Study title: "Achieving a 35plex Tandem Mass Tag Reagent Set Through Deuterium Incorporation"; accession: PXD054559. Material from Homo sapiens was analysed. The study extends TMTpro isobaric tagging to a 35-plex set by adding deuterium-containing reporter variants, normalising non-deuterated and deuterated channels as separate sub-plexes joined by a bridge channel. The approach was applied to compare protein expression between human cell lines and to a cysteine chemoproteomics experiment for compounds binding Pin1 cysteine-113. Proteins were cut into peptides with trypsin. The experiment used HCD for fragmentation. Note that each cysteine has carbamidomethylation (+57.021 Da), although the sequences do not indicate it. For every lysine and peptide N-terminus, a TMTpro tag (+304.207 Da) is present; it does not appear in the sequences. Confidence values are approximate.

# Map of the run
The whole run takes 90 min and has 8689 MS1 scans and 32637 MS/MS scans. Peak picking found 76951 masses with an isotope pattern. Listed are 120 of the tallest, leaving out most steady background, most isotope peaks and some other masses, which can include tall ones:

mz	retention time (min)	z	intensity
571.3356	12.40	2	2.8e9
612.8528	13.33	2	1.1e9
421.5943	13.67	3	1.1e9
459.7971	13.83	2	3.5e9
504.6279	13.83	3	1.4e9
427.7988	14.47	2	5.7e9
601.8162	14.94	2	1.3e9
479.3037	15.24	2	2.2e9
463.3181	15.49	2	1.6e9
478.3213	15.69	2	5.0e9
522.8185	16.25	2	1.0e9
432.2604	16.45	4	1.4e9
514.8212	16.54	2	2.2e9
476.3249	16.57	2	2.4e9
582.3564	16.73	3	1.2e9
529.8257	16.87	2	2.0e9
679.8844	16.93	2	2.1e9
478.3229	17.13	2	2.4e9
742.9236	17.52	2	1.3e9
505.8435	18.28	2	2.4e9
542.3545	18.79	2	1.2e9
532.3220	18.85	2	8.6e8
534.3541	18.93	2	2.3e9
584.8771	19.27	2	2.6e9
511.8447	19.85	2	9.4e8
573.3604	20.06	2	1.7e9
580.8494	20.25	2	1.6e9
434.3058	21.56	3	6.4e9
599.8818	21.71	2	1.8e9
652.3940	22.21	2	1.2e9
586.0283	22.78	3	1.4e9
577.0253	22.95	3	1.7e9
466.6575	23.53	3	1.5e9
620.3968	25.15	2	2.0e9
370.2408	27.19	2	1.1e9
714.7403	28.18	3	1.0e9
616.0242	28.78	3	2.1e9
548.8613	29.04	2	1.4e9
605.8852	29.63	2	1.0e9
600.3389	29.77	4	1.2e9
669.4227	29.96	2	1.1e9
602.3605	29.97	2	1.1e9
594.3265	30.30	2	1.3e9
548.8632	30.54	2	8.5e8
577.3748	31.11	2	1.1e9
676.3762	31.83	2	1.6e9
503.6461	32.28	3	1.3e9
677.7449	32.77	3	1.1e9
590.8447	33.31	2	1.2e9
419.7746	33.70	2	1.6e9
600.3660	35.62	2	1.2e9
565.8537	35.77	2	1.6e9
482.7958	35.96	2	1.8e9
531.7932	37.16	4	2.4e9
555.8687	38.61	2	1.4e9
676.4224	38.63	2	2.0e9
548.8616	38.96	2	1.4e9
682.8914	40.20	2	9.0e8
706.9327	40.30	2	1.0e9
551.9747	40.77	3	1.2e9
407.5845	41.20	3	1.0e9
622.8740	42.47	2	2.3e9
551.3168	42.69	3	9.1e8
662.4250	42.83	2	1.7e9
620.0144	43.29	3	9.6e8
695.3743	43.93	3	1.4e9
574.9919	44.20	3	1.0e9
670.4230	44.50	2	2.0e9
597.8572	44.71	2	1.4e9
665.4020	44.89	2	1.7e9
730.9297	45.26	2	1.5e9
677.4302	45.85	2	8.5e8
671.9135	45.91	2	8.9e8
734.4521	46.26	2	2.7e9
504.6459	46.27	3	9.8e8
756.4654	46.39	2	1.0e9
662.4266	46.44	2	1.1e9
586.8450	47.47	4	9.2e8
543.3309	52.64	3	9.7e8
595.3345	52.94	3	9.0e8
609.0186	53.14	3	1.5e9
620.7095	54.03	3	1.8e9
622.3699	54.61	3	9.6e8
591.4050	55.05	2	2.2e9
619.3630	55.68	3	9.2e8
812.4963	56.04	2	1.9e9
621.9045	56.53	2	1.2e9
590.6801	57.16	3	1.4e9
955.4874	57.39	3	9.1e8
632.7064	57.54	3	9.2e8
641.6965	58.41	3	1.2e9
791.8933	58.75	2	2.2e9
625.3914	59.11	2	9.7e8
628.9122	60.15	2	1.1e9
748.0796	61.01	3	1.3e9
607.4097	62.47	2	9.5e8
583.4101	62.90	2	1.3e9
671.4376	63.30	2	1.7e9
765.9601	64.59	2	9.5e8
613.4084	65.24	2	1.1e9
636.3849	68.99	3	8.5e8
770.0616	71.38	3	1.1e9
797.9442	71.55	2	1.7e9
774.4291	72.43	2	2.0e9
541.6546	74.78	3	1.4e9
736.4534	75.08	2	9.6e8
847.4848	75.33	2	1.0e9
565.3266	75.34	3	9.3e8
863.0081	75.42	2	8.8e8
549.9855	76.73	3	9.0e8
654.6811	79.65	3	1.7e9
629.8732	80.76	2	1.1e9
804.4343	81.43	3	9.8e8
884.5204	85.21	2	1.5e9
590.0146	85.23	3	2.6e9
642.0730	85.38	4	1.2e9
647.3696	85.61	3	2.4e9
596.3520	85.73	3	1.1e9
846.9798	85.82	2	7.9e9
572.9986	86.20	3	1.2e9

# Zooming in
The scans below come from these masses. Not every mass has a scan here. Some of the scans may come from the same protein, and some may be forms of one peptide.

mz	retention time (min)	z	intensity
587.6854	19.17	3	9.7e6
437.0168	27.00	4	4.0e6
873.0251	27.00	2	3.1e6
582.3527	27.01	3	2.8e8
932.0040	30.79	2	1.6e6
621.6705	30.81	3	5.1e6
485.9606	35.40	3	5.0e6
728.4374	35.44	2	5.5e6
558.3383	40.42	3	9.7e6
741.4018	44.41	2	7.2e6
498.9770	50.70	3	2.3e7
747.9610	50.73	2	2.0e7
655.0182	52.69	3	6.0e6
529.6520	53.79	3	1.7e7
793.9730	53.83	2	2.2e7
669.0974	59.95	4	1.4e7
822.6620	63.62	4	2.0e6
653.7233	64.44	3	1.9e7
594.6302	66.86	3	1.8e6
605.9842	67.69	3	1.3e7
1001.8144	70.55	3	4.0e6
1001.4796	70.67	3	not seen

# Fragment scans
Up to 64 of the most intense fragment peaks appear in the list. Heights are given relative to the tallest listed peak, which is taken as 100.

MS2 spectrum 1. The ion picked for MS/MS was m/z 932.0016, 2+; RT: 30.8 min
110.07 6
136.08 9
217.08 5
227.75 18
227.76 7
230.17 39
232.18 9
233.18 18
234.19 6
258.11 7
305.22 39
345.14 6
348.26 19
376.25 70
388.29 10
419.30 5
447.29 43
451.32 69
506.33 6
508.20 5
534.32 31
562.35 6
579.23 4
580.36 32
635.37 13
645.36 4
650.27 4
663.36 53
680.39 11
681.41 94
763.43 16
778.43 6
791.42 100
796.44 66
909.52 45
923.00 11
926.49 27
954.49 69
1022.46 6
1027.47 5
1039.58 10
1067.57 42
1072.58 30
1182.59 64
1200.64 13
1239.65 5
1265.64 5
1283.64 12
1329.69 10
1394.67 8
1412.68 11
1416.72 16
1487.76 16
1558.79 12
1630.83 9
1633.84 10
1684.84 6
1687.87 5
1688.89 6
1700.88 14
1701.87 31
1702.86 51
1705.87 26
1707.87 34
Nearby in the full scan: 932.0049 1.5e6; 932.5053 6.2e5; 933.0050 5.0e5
Ion assignments:
imm Y: 136.08
int(SE): 217.08
int(EQ): 258.11
tag ion: 305.22
int(SEQ): 345.14
a1: 348.26
b1: 376.25
a2: 419.30
b2: 447.29
y1: 451.32
a3: 506.33
int(SEQY): 508.20
b3: 534.32
y2-H2O: 562.35
y2: 580.36
a4: 635.37
b4: 663.36
y3: 681.41
a5: 763.43
y4-H2O: 778.43
b5: 791.42
y4: 796.44
y5: 909.52
precursor-H2O 2+: 923.00
a6: 926.49
b6: 954.49
a7: 1039.58
b7: 1067.57
y6: 1072.58
b8: 1182.59
y7: 1200.64
b9-H2O: 1265.64
b9: 1283.64
y8: 1329.69
b10-H2O: 1394.67
b10: 1412.68
y9: 1416.72
y10: 1487.76
Putative peptide: AASEQYIDTEK (0.99)

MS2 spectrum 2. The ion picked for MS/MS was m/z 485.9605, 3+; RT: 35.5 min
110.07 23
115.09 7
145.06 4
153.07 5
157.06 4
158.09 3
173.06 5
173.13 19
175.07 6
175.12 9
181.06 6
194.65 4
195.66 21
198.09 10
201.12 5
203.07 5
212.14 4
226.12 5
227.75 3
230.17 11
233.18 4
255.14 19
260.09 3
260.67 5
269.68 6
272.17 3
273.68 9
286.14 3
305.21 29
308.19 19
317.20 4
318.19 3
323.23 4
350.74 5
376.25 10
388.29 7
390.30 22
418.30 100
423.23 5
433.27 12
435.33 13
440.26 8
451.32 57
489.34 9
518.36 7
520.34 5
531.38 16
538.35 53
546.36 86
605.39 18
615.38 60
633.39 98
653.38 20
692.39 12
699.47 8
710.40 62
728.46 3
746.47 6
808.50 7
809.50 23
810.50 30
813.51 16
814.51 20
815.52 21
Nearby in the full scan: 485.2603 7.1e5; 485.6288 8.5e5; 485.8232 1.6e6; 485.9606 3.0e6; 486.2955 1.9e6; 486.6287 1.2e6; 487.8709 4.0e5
Ion assignments:
int(GD-CO): 145.06
int(GD): 173.06
int(SL-CO): 173.13
int(DS-CO): 175.07
int(SL): 201.12
int(DS): 203.07
int(GDS): 260.09
y2-H2O 2+: 260.67
y2 2+: 269.68
int(LGD): 286.14
tag ion: 305.21
y3-H2O 2+: 318.19
a1: 390.30
b1: 418.30
y1: 451.32
a2: 518.36
y2-H2O: 520.34
y2: 538.35
b2: 546.36
a3: 605.39
b3-H2O: 615.38
b3: 633.39
y3: 653.38
y4-H2O: 692.39
y4: 710.40
b4-H2O: 728.46
b4: 746.47
Putative peptide: IQSLGDSK (0.99)

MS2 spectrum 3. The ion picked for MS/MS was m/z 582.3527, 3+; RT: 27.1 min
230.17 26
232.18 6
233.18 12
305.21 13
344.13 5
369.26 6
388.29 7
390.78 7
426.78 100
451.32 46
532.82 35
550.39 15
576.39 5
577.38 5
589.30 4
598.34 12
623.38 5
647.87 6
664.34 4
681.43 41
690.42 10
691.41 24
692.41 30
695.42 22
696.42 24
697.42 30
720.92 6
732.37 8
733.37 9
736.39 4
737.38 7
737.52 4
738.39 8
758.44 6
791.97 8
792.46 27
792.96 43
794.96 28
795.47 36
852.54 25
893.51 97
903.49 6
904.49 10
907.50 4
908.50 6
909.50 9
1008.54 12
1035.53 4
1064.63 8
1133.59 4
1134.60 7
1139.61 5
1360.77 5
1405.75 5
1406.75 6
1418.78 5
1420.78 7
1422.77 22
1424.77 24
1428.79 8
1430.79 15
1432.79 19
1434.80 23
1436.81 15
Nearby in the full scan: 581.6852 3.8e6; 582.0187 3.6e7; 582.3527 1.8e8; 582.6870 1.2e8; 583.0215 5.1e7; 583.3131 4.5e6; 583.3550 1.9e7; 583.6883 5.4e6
Ion assignments:
tag ion: 305.21
int(PDM): 344.13
b1 2+: 369.26
b2 2+: 426.78
y1: 451.32
b4 2+: 532.82
y2: 550.39
b5 2+: 598.34
b6 2+: 647.87
y3: 681.43
b1: 737.52
b2: 852.54
y5: 893.51
y6: 1008.54
b4: 1064.63
Putative peptide: KDPDMVK (0.98)

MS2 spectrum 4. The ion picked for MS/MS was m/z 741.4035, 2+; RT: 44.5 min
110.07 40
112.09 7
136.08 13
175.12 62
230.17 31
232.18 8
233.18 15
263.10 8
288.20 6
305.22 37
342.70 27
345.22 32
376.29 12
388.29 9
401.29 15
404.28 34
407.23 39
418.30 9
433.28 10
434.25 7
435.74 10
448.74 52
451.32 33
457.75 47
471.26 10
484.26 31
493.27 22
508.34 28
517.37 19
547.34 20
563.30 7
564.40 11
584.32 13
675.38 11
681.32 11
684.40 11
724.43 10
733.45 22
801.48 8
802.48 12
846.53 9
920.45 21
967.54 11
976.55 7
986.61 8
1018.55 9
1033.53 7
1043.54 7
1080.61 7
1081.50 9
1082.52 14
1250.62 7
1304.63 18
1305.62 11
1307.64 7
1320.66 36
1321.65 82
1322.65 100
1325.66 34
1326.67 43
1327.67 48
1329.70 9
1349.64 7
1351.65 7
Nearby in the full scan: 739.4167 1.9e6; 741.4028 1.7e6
Ion assignments:
imm R-NH3: 112.09
y1: 175.12
y2: 288.20
tag ion: 305.22
y3: 401.29
b3: 681.32
y7: 801.48
b7: 1081.50
Putative peptide: CSEISAELIR (0.90)

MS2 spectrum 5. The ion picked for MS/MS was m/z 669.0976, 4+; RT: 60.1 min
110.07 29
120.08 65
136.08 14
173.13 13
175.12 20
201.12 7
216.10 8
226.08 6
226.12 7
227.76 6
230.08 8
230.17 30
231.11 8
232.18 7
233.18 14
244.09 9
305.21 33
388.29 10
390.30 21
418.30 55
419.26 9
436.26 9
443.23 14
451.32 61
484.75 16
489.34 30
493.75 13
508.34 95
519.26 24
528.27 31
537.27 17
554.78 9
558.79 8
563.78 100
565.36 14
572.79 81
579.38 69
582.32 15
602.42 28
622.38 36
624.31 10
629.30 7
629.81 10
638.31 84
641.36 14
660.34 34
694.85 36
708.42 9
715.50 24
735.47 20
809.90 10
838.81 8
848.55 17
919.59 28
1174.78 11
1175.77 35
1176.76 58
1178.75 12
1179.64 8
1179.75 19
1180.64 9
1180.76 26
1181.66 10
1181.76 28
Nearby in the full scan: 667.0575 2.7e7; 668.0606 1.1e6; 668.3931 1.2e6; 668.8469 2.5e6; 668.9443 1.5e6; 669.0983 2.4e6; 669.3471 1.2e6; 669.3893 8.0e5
Ion assignments:
imm H: 110.07
imm F: 120.08
int(TV-CO): 173.13
int(TV): 201.12
int(NE-CO): 216.10
int(NE-H2O): 226.08
int(PQ): 226.12
int(DN): 230.08
int(NE): 244.09
tag ion: 305.21
b1: 436.26
b5 2+: 443.23
y1: 451.32
b6-H2O 2+: 484.75
b6 2+: 493.75
y2: 508.34
b7-H2O 2+: 528.27
b7 2+: 537.27
b8-H2O 2+: 563.78
b8 2+: 572.79
y3: 579.38
b9-H2O 2+: 629.30
b9-H2O 2+ iso1: 629.81
b9 2+: 638.31
b3: 660.34
b10 2+: 694.85
y4: 708.42
b12-H2O 2+: 809.90
Putative peptide: MHSPQTSAMLFTVDNEAGK picked at isotope +1 (0.98)

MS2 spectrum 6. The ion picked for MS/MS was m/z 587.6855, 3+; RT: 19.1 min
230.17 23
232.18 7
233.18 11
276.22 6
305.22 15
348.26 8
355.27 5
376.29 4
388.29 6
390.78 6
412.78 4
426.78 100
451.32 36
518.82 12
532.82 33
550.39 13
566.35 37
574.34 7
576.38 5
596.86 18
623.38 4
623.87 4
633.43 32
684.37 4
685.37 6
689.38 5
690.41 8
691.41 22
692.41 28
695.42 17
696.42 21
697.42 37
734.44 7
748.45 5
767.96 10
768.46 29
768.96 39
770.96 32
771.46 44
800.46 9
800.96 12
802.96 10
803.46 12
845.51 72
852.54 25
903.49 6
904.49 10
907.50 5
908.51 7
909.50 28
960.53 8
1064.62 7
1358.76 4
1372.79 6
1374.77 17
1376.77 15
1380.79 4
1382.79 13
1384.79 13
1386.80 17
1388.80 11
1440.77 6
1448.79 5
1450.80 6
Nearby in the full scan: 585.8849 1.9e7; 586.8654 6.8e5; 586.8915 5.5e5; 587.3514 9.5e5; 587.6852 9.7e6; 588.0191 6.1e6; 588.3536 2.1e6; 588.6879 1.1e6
Compared with scan 3, this peptide measures about 16.00 Da heavier. The peaks in common include that scan's b2, b2 2+, b4, b4 2+, y1 and y2. Shifted by that mass: scan 3's y3 to 697.42, y5 to 909.50.
Ion assignments:
tag ion: 305.22
b2 2+: 426.78
y1: 451.32
b4 2+: 532.82
y2: 550.39
precursor-CH4SO 3+: 566.35
y3-CH4SO: 633.43
y3: 697.42
y4-CH4SO: 748.45
y5-CH4SO: 845.51
b2: 852.54
y5: 909.50
y6-CH4SO: 960.53
b4: 1064.62
Putative peptide: KDPDM[+15.9949]VK (0.98)

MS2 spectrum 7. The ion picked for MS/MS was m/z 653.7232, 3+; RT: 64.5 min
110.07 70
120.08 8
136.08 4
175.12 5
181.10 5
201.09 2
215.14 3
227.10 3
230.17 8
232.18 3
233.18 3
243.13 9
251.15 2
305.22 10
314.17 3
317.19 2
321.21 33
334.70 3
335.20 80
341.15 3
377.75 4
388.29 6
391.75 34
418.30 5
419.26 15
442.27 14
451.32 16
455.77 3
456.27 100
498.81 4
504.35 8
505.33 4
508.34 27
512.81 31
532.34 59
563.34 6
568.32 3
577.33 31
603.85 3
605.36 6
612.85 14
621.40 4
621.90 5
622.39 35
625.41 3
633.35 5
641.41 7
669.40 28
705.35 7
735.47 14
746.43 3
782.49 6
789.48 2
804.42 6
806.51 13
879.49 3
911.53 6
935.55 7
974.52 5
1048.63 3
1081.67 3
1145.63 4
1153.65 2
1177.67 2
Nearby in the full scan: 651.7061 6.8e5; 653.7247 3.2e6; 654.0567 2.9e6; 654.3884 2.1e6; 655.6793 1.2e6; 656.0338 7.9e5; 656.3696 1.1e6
Ion assignments:
imm H: 110.07
int(EA): 201.09
int(LE-CO): 215.14
int(LE): 243.13
int(LH): 251.15
tag ion: 305.22
int(LEA): 314.17
b3 2+: 335.20
b4 2+: 391.75
b1: 419.26
y1: 451.32
b5 2+: 456.27
a2: 504.35
y2: 508.34
b6 2+: 512.81
b2: 532.34
b7-H2O 2+: 568.32
b7 2+: 577.33
b8-H2O 2+: 603.85
y3-NH3: 605.36
b8 2+: 612.85
y3: 622.39
a3: 641.41
b3: 669.40
y4: 735.47
b4: 782.49
y5-NH3: 789.48
y5: 806.51
b5: 911.53
y6: 935.55
y7: 1048.63
b7: 1153.65
y8: 1177.67
Putative peptide: NLHLELEALNGK (0.99)

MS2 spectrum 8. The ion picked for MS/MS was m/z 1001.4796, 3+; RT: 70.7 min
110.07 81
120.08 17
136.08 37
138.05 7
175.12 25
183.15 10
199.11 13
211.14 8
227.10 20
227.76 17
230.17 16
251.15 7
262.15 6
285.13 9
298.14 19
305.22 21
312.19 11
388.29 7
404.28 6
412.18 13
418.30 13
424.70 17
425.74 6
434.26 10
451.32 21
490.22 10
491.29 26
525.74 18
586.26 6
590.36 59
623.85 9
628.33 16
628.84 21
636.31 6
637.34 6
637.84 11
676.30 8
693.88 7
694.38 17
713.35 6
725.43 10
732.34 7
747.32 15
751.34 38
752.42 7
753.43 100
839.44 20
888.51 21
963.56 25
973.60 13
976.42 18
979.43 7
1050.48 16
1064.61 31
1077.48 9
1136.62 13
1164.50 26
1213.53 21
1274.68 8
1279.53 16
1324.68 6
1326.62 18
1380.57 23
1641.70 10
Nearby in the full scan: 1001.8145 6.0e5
Ion assignments:
imm H: 110.07
imm F: 120.08
imm Y: 136.08
y1: 175.12
int(PL-CO): 183.15
int(TP): 199.11
int(PL): 211.14
int(PE): 227.10
y2: 262.15
int(PEA): 298.14
tag ion: 305.22
int(PLT): 312.19
int(PEAN): 412.18
b1: 491.29
b2: 590.36
a3: 725.43
y6: 747.32
b3: 753.43
b5: 963.56
y8: 976.42
b6: 1064.61
y9: 1077.48
y10: 1164.50
y11: 1279.53
y12: 1380.57
y14: 1641.70
Putative peptide: WVYPLTPEANFTDSTTQSCTHSR (0.99)

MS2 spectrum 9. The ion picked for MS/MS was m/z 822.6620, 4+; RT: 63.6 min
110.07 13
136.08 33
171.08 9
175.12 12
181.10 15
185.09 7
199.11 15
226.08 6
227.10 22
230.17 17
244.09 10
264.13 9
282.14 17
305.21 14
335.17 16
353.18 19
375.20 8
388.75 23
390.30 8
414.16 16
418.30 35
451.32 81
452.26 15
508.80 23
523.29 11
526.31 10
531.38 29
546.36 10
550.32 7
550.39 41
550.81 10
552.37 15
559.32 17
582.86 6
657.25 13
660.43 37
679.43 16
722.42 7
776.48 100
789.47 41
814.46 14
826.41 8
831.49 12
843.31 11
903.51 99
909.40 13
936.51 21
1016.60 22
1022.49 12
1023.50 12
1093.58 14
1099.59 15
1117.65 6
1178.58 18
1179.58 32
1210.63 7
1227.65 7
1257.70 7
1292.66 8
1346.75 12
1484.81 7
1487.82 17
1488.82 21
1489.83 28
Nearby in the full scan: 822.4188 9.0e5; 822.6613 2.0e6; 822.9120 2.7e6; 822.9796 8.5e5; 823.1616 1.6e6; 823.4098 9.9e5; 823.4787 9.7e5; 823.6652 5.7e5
Ion assignments:
imm Y: 136.08
int(PS): 185.09
int(PE-CO): 199.11
int(EN-H2O): 226.08
int(PE): 227.10
int(EN): 244.09
tag ion: 305.21
y4 2+: 388.75
a1: 390.30
int(PSND): 414.16
b1: 418.30
y1: 451.32
b2: 531.38
y2: 550.39
int(PSNDQD): 657.25
b3: 660.43
y3: 679.43
y4: 776.48
b4: 789.47
b5: 903.51
y5: 936.51
b6: 1016.60
y6: 1099.59
b7: 1117.65
b9-H2O: 1257.70
b10: 1346.75
Putative peptide: IIEENITSAAPSNDQDGEYCPEVK (0.99)
Likely interfering peptide: IQGLDFDTK [z=2] - b2 546.36, y2 552.37, y4 814.46, b5 831.49, b7 1093.58, y8 1227.65

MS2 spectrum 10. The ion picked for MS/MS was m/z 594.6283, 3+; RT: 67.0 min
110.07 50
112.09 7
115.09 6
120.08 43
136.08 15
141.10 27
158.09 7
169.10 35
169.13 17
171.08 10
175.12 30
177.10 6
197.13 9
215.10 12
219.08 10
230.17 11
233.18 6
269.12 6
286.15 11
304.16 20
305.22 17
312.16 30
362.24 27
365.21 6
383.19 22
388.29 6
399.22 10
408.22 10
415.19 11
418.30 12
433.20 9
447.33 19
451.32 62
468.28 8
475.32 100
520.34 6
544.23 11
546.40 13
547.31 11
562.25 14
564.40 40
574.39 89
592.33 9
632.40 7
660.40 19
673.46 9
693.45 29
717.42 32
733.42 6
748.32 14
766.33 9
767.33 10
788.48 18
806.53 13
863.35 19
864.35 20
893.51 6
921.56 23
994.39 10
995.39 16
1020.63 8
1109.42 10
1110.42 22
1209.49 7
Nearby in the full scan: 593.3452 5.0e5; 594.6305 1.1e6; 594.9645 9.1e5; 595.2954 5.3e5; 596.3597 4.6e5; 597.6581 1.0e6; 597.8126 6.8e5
Ion assignments: none made
Putative peptide: none found

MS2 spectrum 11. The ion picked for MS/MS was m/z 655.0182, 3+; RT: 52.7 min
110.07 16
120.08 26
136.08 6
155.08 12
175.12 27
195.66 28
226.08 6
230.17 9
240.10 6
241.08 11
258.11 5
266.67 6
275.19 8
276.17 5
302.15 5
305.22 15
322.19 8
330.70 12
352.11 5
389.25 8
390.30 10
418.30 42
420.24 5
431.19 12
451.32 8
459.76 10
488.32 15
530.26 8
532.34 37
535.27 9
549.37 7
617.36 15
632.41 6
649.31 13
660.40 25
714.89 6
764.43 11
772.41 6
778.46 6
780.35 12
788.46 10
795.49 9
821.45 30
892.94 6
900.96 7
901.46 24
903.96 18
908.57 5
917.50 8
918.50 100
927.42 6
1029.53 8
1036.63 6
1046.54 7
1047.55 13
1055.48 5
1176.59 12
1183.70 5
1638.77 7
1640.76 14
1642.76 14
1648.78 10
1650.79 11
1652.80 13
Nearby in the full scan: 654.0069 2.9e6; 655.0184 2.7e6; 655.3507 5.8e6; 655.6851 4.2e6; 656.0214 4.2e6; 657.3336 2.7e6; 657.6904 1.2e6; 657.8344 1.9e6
Ion assignments:
imm F: 120.08
y1: 175.12
tag ion: 305.22
b1: 420.24
b2: 535.27
b3: 649.31
y9 2+: 714.89
y10 2+: 772.41
y4-NH3: 778.46
b4: 780.35
y4: 795.49
y5: 908.57
b5: 927.42
y6: 1036.63
b6: 1055.48
y7: 1183.70
Putative peptide: DDNMFQIGKMR (0.99)

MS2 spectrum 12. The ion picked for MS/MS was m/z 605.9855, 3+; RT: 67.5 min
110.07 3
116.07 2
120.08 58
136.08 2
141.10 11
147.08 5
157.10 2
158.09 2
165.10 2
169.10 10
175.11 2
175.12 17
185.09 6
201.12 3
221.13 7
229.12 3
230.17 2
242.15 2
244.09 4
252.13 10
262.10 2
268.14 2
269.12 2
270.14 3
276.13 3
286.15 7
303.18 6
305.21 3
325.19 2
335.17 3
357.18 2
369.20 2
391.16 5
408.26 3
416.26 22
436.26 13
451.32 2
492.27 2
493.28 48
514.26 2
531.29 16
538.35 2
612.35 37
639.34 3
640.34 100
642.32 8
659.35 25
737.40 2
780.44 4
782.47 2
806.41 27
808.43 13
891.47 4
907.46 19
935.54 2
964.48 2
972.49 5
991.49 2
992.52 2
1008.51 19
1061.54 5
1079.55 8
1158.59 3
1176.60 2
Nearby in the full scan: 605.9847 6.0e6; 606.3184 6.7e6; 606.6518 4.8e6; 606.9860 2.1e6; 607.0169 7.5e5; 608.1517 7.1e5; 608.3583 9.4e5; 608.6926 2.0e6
Ion assignments:
imm F: 120.08
int(PA-CO): 141.10
y1-NH3: 158.09
int(PA): 169.10
y1: 175.12
int(DI-CO): 201.12
int(DI): 229.12
int(IQ): 242.15
int(QD): 244.09
int(PAT-H2O): 252.13
int(PAT): 270.14
int(FQ): 276.13
y2-NH3: 286.15
y2: 303.18
tag ion: 305.21
int(QDI): 357.18
int(FQD): 391.16
a1: 408.26
y3: 416.26
b1: 436.26
b2: 493.28
y4-NH3: 514.26
y4: 531.29
a3: 612.35
b3: 640.34
y5-NH3: 642.32
y5: 659.35
b4: 737.40
a5: 780.44
y6: 806.41
b5: 808.43
b6-H2O: 891.47
y7: 907.46
y8-NH3: 991.49
b7-H2O: 992.52
y8: 1008.51
y9-H2O: 1061.54
y9: 1079.55
y10-H2O: 1158.59
y10: 1176.60
Putative peptide: MGFPATTFQDIQR (0.99)

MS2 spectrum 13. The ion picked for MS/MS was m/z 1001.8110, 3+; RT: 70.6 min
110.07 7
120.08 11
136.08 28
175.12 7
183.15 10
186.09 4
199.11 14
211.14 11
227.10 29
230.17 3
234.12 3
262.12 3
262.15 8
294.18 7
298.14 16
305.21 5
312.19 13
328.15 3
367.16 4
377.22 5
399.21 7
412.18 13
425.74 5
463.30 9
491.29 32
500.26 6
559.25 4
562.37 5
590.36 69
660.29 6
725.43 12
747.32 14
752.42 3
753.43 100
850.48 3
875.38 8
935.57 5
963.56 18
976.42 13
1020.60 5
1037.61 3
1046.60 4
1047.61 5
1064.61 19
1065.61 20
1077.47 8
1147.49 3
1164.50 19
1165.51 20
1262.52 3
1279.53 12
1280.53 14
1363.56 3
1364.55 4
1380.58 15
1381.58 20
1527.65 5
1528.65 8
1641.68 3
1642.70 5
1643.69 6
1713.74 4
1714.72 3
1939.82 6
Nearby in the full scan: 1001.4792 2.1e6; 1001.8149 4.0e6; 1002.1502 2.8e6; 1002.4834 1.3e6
Compared with scan 8, this peptide measures about 0.99 Da heavier. Recurring here: that scan's y1, y2, y6, y8, y9, y10, y11 and y12. Moved by the same mass: scan 8's y14 to 1642.70.
Ion assignments:
imm H: 110.07
imm F: 120.08
imm Y: 136.08
y1: 175.12
int(PL-CO): 183.15
int(TP): 199.11
int(PL): 211.14
int(PE): 227.10
y2: 262.15
int(PLT-H2O): 294.18
int(PEA): 298.14
tag ion: 305.21
int(PLT): 312.19
int(TPE): 328.15
y3: 399.21
a1: 463.30
b1: 491.29
y4: 500.26
a2: 562.37
b2: 590.36
y5: 660.29
a3: 725.43
y6: 747.32
b3: 753.43
b4: 850.48
y7: 875.38
a5: 935.57
b5: 963.56
y8: 976.42
b6-H2O: 1046.60
b6-H2O iso1: 1047.61
b6: 1064.61
b6 iso1: 1065.61
y9: 1077.47
y10-NH3: 1147.49
y10: 1164.50
y10 iso1: 1165.51
y11-NH3: 1262.52
y11: 1279.53
y11 iso1: 1280.53
y12-NH3: 1363.56
y12: 1380.58
y12 iso1: 1381.58
y13: 1527.65
y13 iso1: 1528.65
y14: 1642.70
y14 iso1: 1643.69
y15: 1713.74
y17: 1939.82
Putative peptide: WVYPLTPEAN[+0.9840]FTDSTTQSCTHSR (0.80) / WVYPLTPEANFTDSTTQSCTHSR picked at isotope +1 (0.10)
A deamidated peptide is hard to tell from a heavier isotope of the unmodified one.

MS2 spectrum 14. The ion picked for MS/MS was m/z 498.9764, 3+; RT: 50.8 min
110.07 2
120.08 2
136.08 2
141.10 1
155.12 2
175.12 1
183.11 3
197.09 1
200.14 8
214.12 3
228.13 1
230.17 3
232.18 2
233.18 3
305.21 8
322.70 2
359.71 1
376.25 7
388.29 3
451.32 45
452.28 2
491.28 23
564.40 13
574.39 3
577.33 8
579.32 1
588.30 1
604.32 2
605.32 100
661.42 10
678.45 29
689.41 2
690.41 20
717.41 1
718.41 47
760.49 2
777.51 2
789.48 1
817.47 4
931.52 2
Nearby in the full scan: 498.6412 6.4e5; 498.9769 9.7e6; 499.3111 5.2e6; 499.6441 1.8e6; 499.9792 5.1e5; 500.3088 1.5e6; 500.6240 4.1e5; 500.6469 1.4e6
Ion assignments:
int(NL-CO): 200.14
int(VN): 214.12
int(NL): 228.13
tag ion: 305.21
b1: 376.25
y1: 451.32
b2: 491.28
y2: 564.40
a3: 577.33
b3-NH3: 588.30
b3: 605.32
y3-NH3: 661.42
y3: 678.45
a4: 690.41
b4: 718.41
y4-NH3: 760.49
y4: 777.51
a5: 789.48
b5: 817.47
b6: 931.52
Putative peptide: ADNLVNLK (0.99)

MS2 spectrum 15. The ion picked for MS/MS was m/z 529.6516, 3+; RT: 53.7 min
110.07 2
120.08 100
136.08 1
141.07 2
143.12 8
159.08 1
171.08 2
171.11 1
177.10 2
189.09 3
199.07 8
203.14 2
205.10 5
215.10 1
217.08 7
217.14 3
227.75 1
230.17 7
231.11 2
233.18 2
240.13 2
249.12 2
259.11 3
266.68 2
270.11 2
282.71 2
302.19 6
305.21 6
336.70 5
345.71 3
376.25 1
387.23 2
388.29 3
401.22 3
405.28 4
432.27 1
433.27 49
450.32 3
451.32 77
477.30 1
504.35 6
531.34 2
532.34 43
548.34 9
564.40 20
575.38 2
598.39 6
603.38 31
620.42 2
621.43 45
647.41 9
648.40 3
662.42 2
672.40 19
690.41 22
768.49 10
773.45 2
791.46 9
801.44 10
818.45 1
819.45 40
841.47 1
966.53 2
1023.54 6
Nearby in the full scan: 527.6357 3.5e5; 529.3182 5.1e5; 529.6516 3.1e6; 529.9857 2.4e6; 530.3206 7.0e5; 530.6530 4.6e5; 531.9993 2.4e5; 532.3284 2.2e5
Ion assignments:
imm F: 120.08
int(AS-H2O): 141.07
int(VA-CO): 143.12
int(AS): 159.08
int(VA): 171.11
int(FG-CO): 177.10
int(SE-CO): 189.09
int(SE-H2O): 199.07
int(FG): 205.10
int(SE): 217.08
y2 2+: 282.71
tag ion: 305.21
a1: 405.28
b1: 433.27
y1: 451.32
a2: 504.35
b2: 532.34
y2: 564.40
a3: 575.38
b3: 603.38
y3: 621.43
a4: 662.42
b4-H2O: 672.40
b4: 690.41
y4: 768.49
a5: 791.46
b5-H2O: 801.44
b5: 819.45
b6: 966.53
b7: 1023.54
Putative peptide: QVASEFGLK (0.99)

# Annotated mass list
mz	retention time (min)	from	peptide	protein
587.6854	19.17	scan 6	KDPDM[+15.9949]VK	AARS1
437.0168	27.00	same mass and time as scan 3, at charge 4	KDPDMVK	AARS1
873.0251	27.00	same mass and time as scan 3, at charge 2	KDPDMVK	AARS1
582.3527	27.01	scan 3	KDPDMVK	AARS1
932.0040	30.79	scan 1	AASEQYIDTEK	ITSN2
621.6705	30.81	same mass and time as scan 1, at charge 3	AASEQYIDTEK	ITSN2
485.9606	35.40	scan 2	IQSLGDSK	AARS1
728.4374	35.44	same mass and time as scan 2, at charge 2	IQSLGDSK	AARS1
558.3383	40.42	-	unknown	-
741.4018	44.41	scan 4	CSEISAELIR	COG4
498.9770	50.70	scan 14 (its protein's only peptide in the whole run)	ADNLVNLK	ITGA2 (rests on one peptide)
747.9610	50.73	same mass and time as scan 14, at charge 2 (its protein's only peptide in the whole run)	ADNLVNLK	ITGA2 (rests on one peptide)
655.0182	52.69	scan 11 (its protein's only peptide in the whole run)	DDNMFQIGKMR	SUB1 (rests on one peptide)
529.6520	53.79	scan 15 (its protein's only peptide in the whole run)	QVASEFGLK	CTH (rests on one peptide)
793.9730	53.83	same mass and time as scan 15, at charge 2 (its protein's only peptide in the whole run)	QVASEFGLK	CTH (rests on one peptide)
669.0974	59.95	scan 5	MHSPQTSAMLFTVDNEAGK picked at isotope +1	AARS1
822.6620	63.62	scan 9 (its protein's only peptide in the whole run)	IIEENITSAAPSNDQDGEYCPEVK	SRPK2 (rests on one peptide)
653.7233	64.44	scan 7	NLHLELEALNGK	ITSN2
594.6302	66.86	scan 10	unknown	-
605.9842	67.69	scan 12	MGFPATTFQDIQR	COG4
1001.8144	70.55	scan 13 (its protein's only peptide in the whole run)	WVYPLTPEAN[+0.9840]FTDSTTQSCTHSR (uncertain)	EIF2B5 (rests on one peptide)
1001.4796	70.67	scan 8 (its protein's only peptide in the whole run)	WVYPLTPEANFTDSTTQSCTHSR	EIF2B5 (rests on one peptide)

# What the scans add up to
- Scans 1 and 7: 2 peptides of Intersectin-2 (ITSN2, Q9NZM3). These scans cover residues 490-501 and 1541-1551 of its 1697 residues.
- Scans 2, 3, 5 and 6: 3 peptides of Alanine--tRNA ligase, cytoplasmic (AARS1, P49588). These scans cover residues 366-372, 397-404 and 880-898 of its 968 residues.
- Scans 4 and 12: 2 peptides of Conserved oligomeric Golgi complex subunit 4 (COG4, Q9H9E3). These scans cover residues 25-34 and 499-511 of its 785 residues.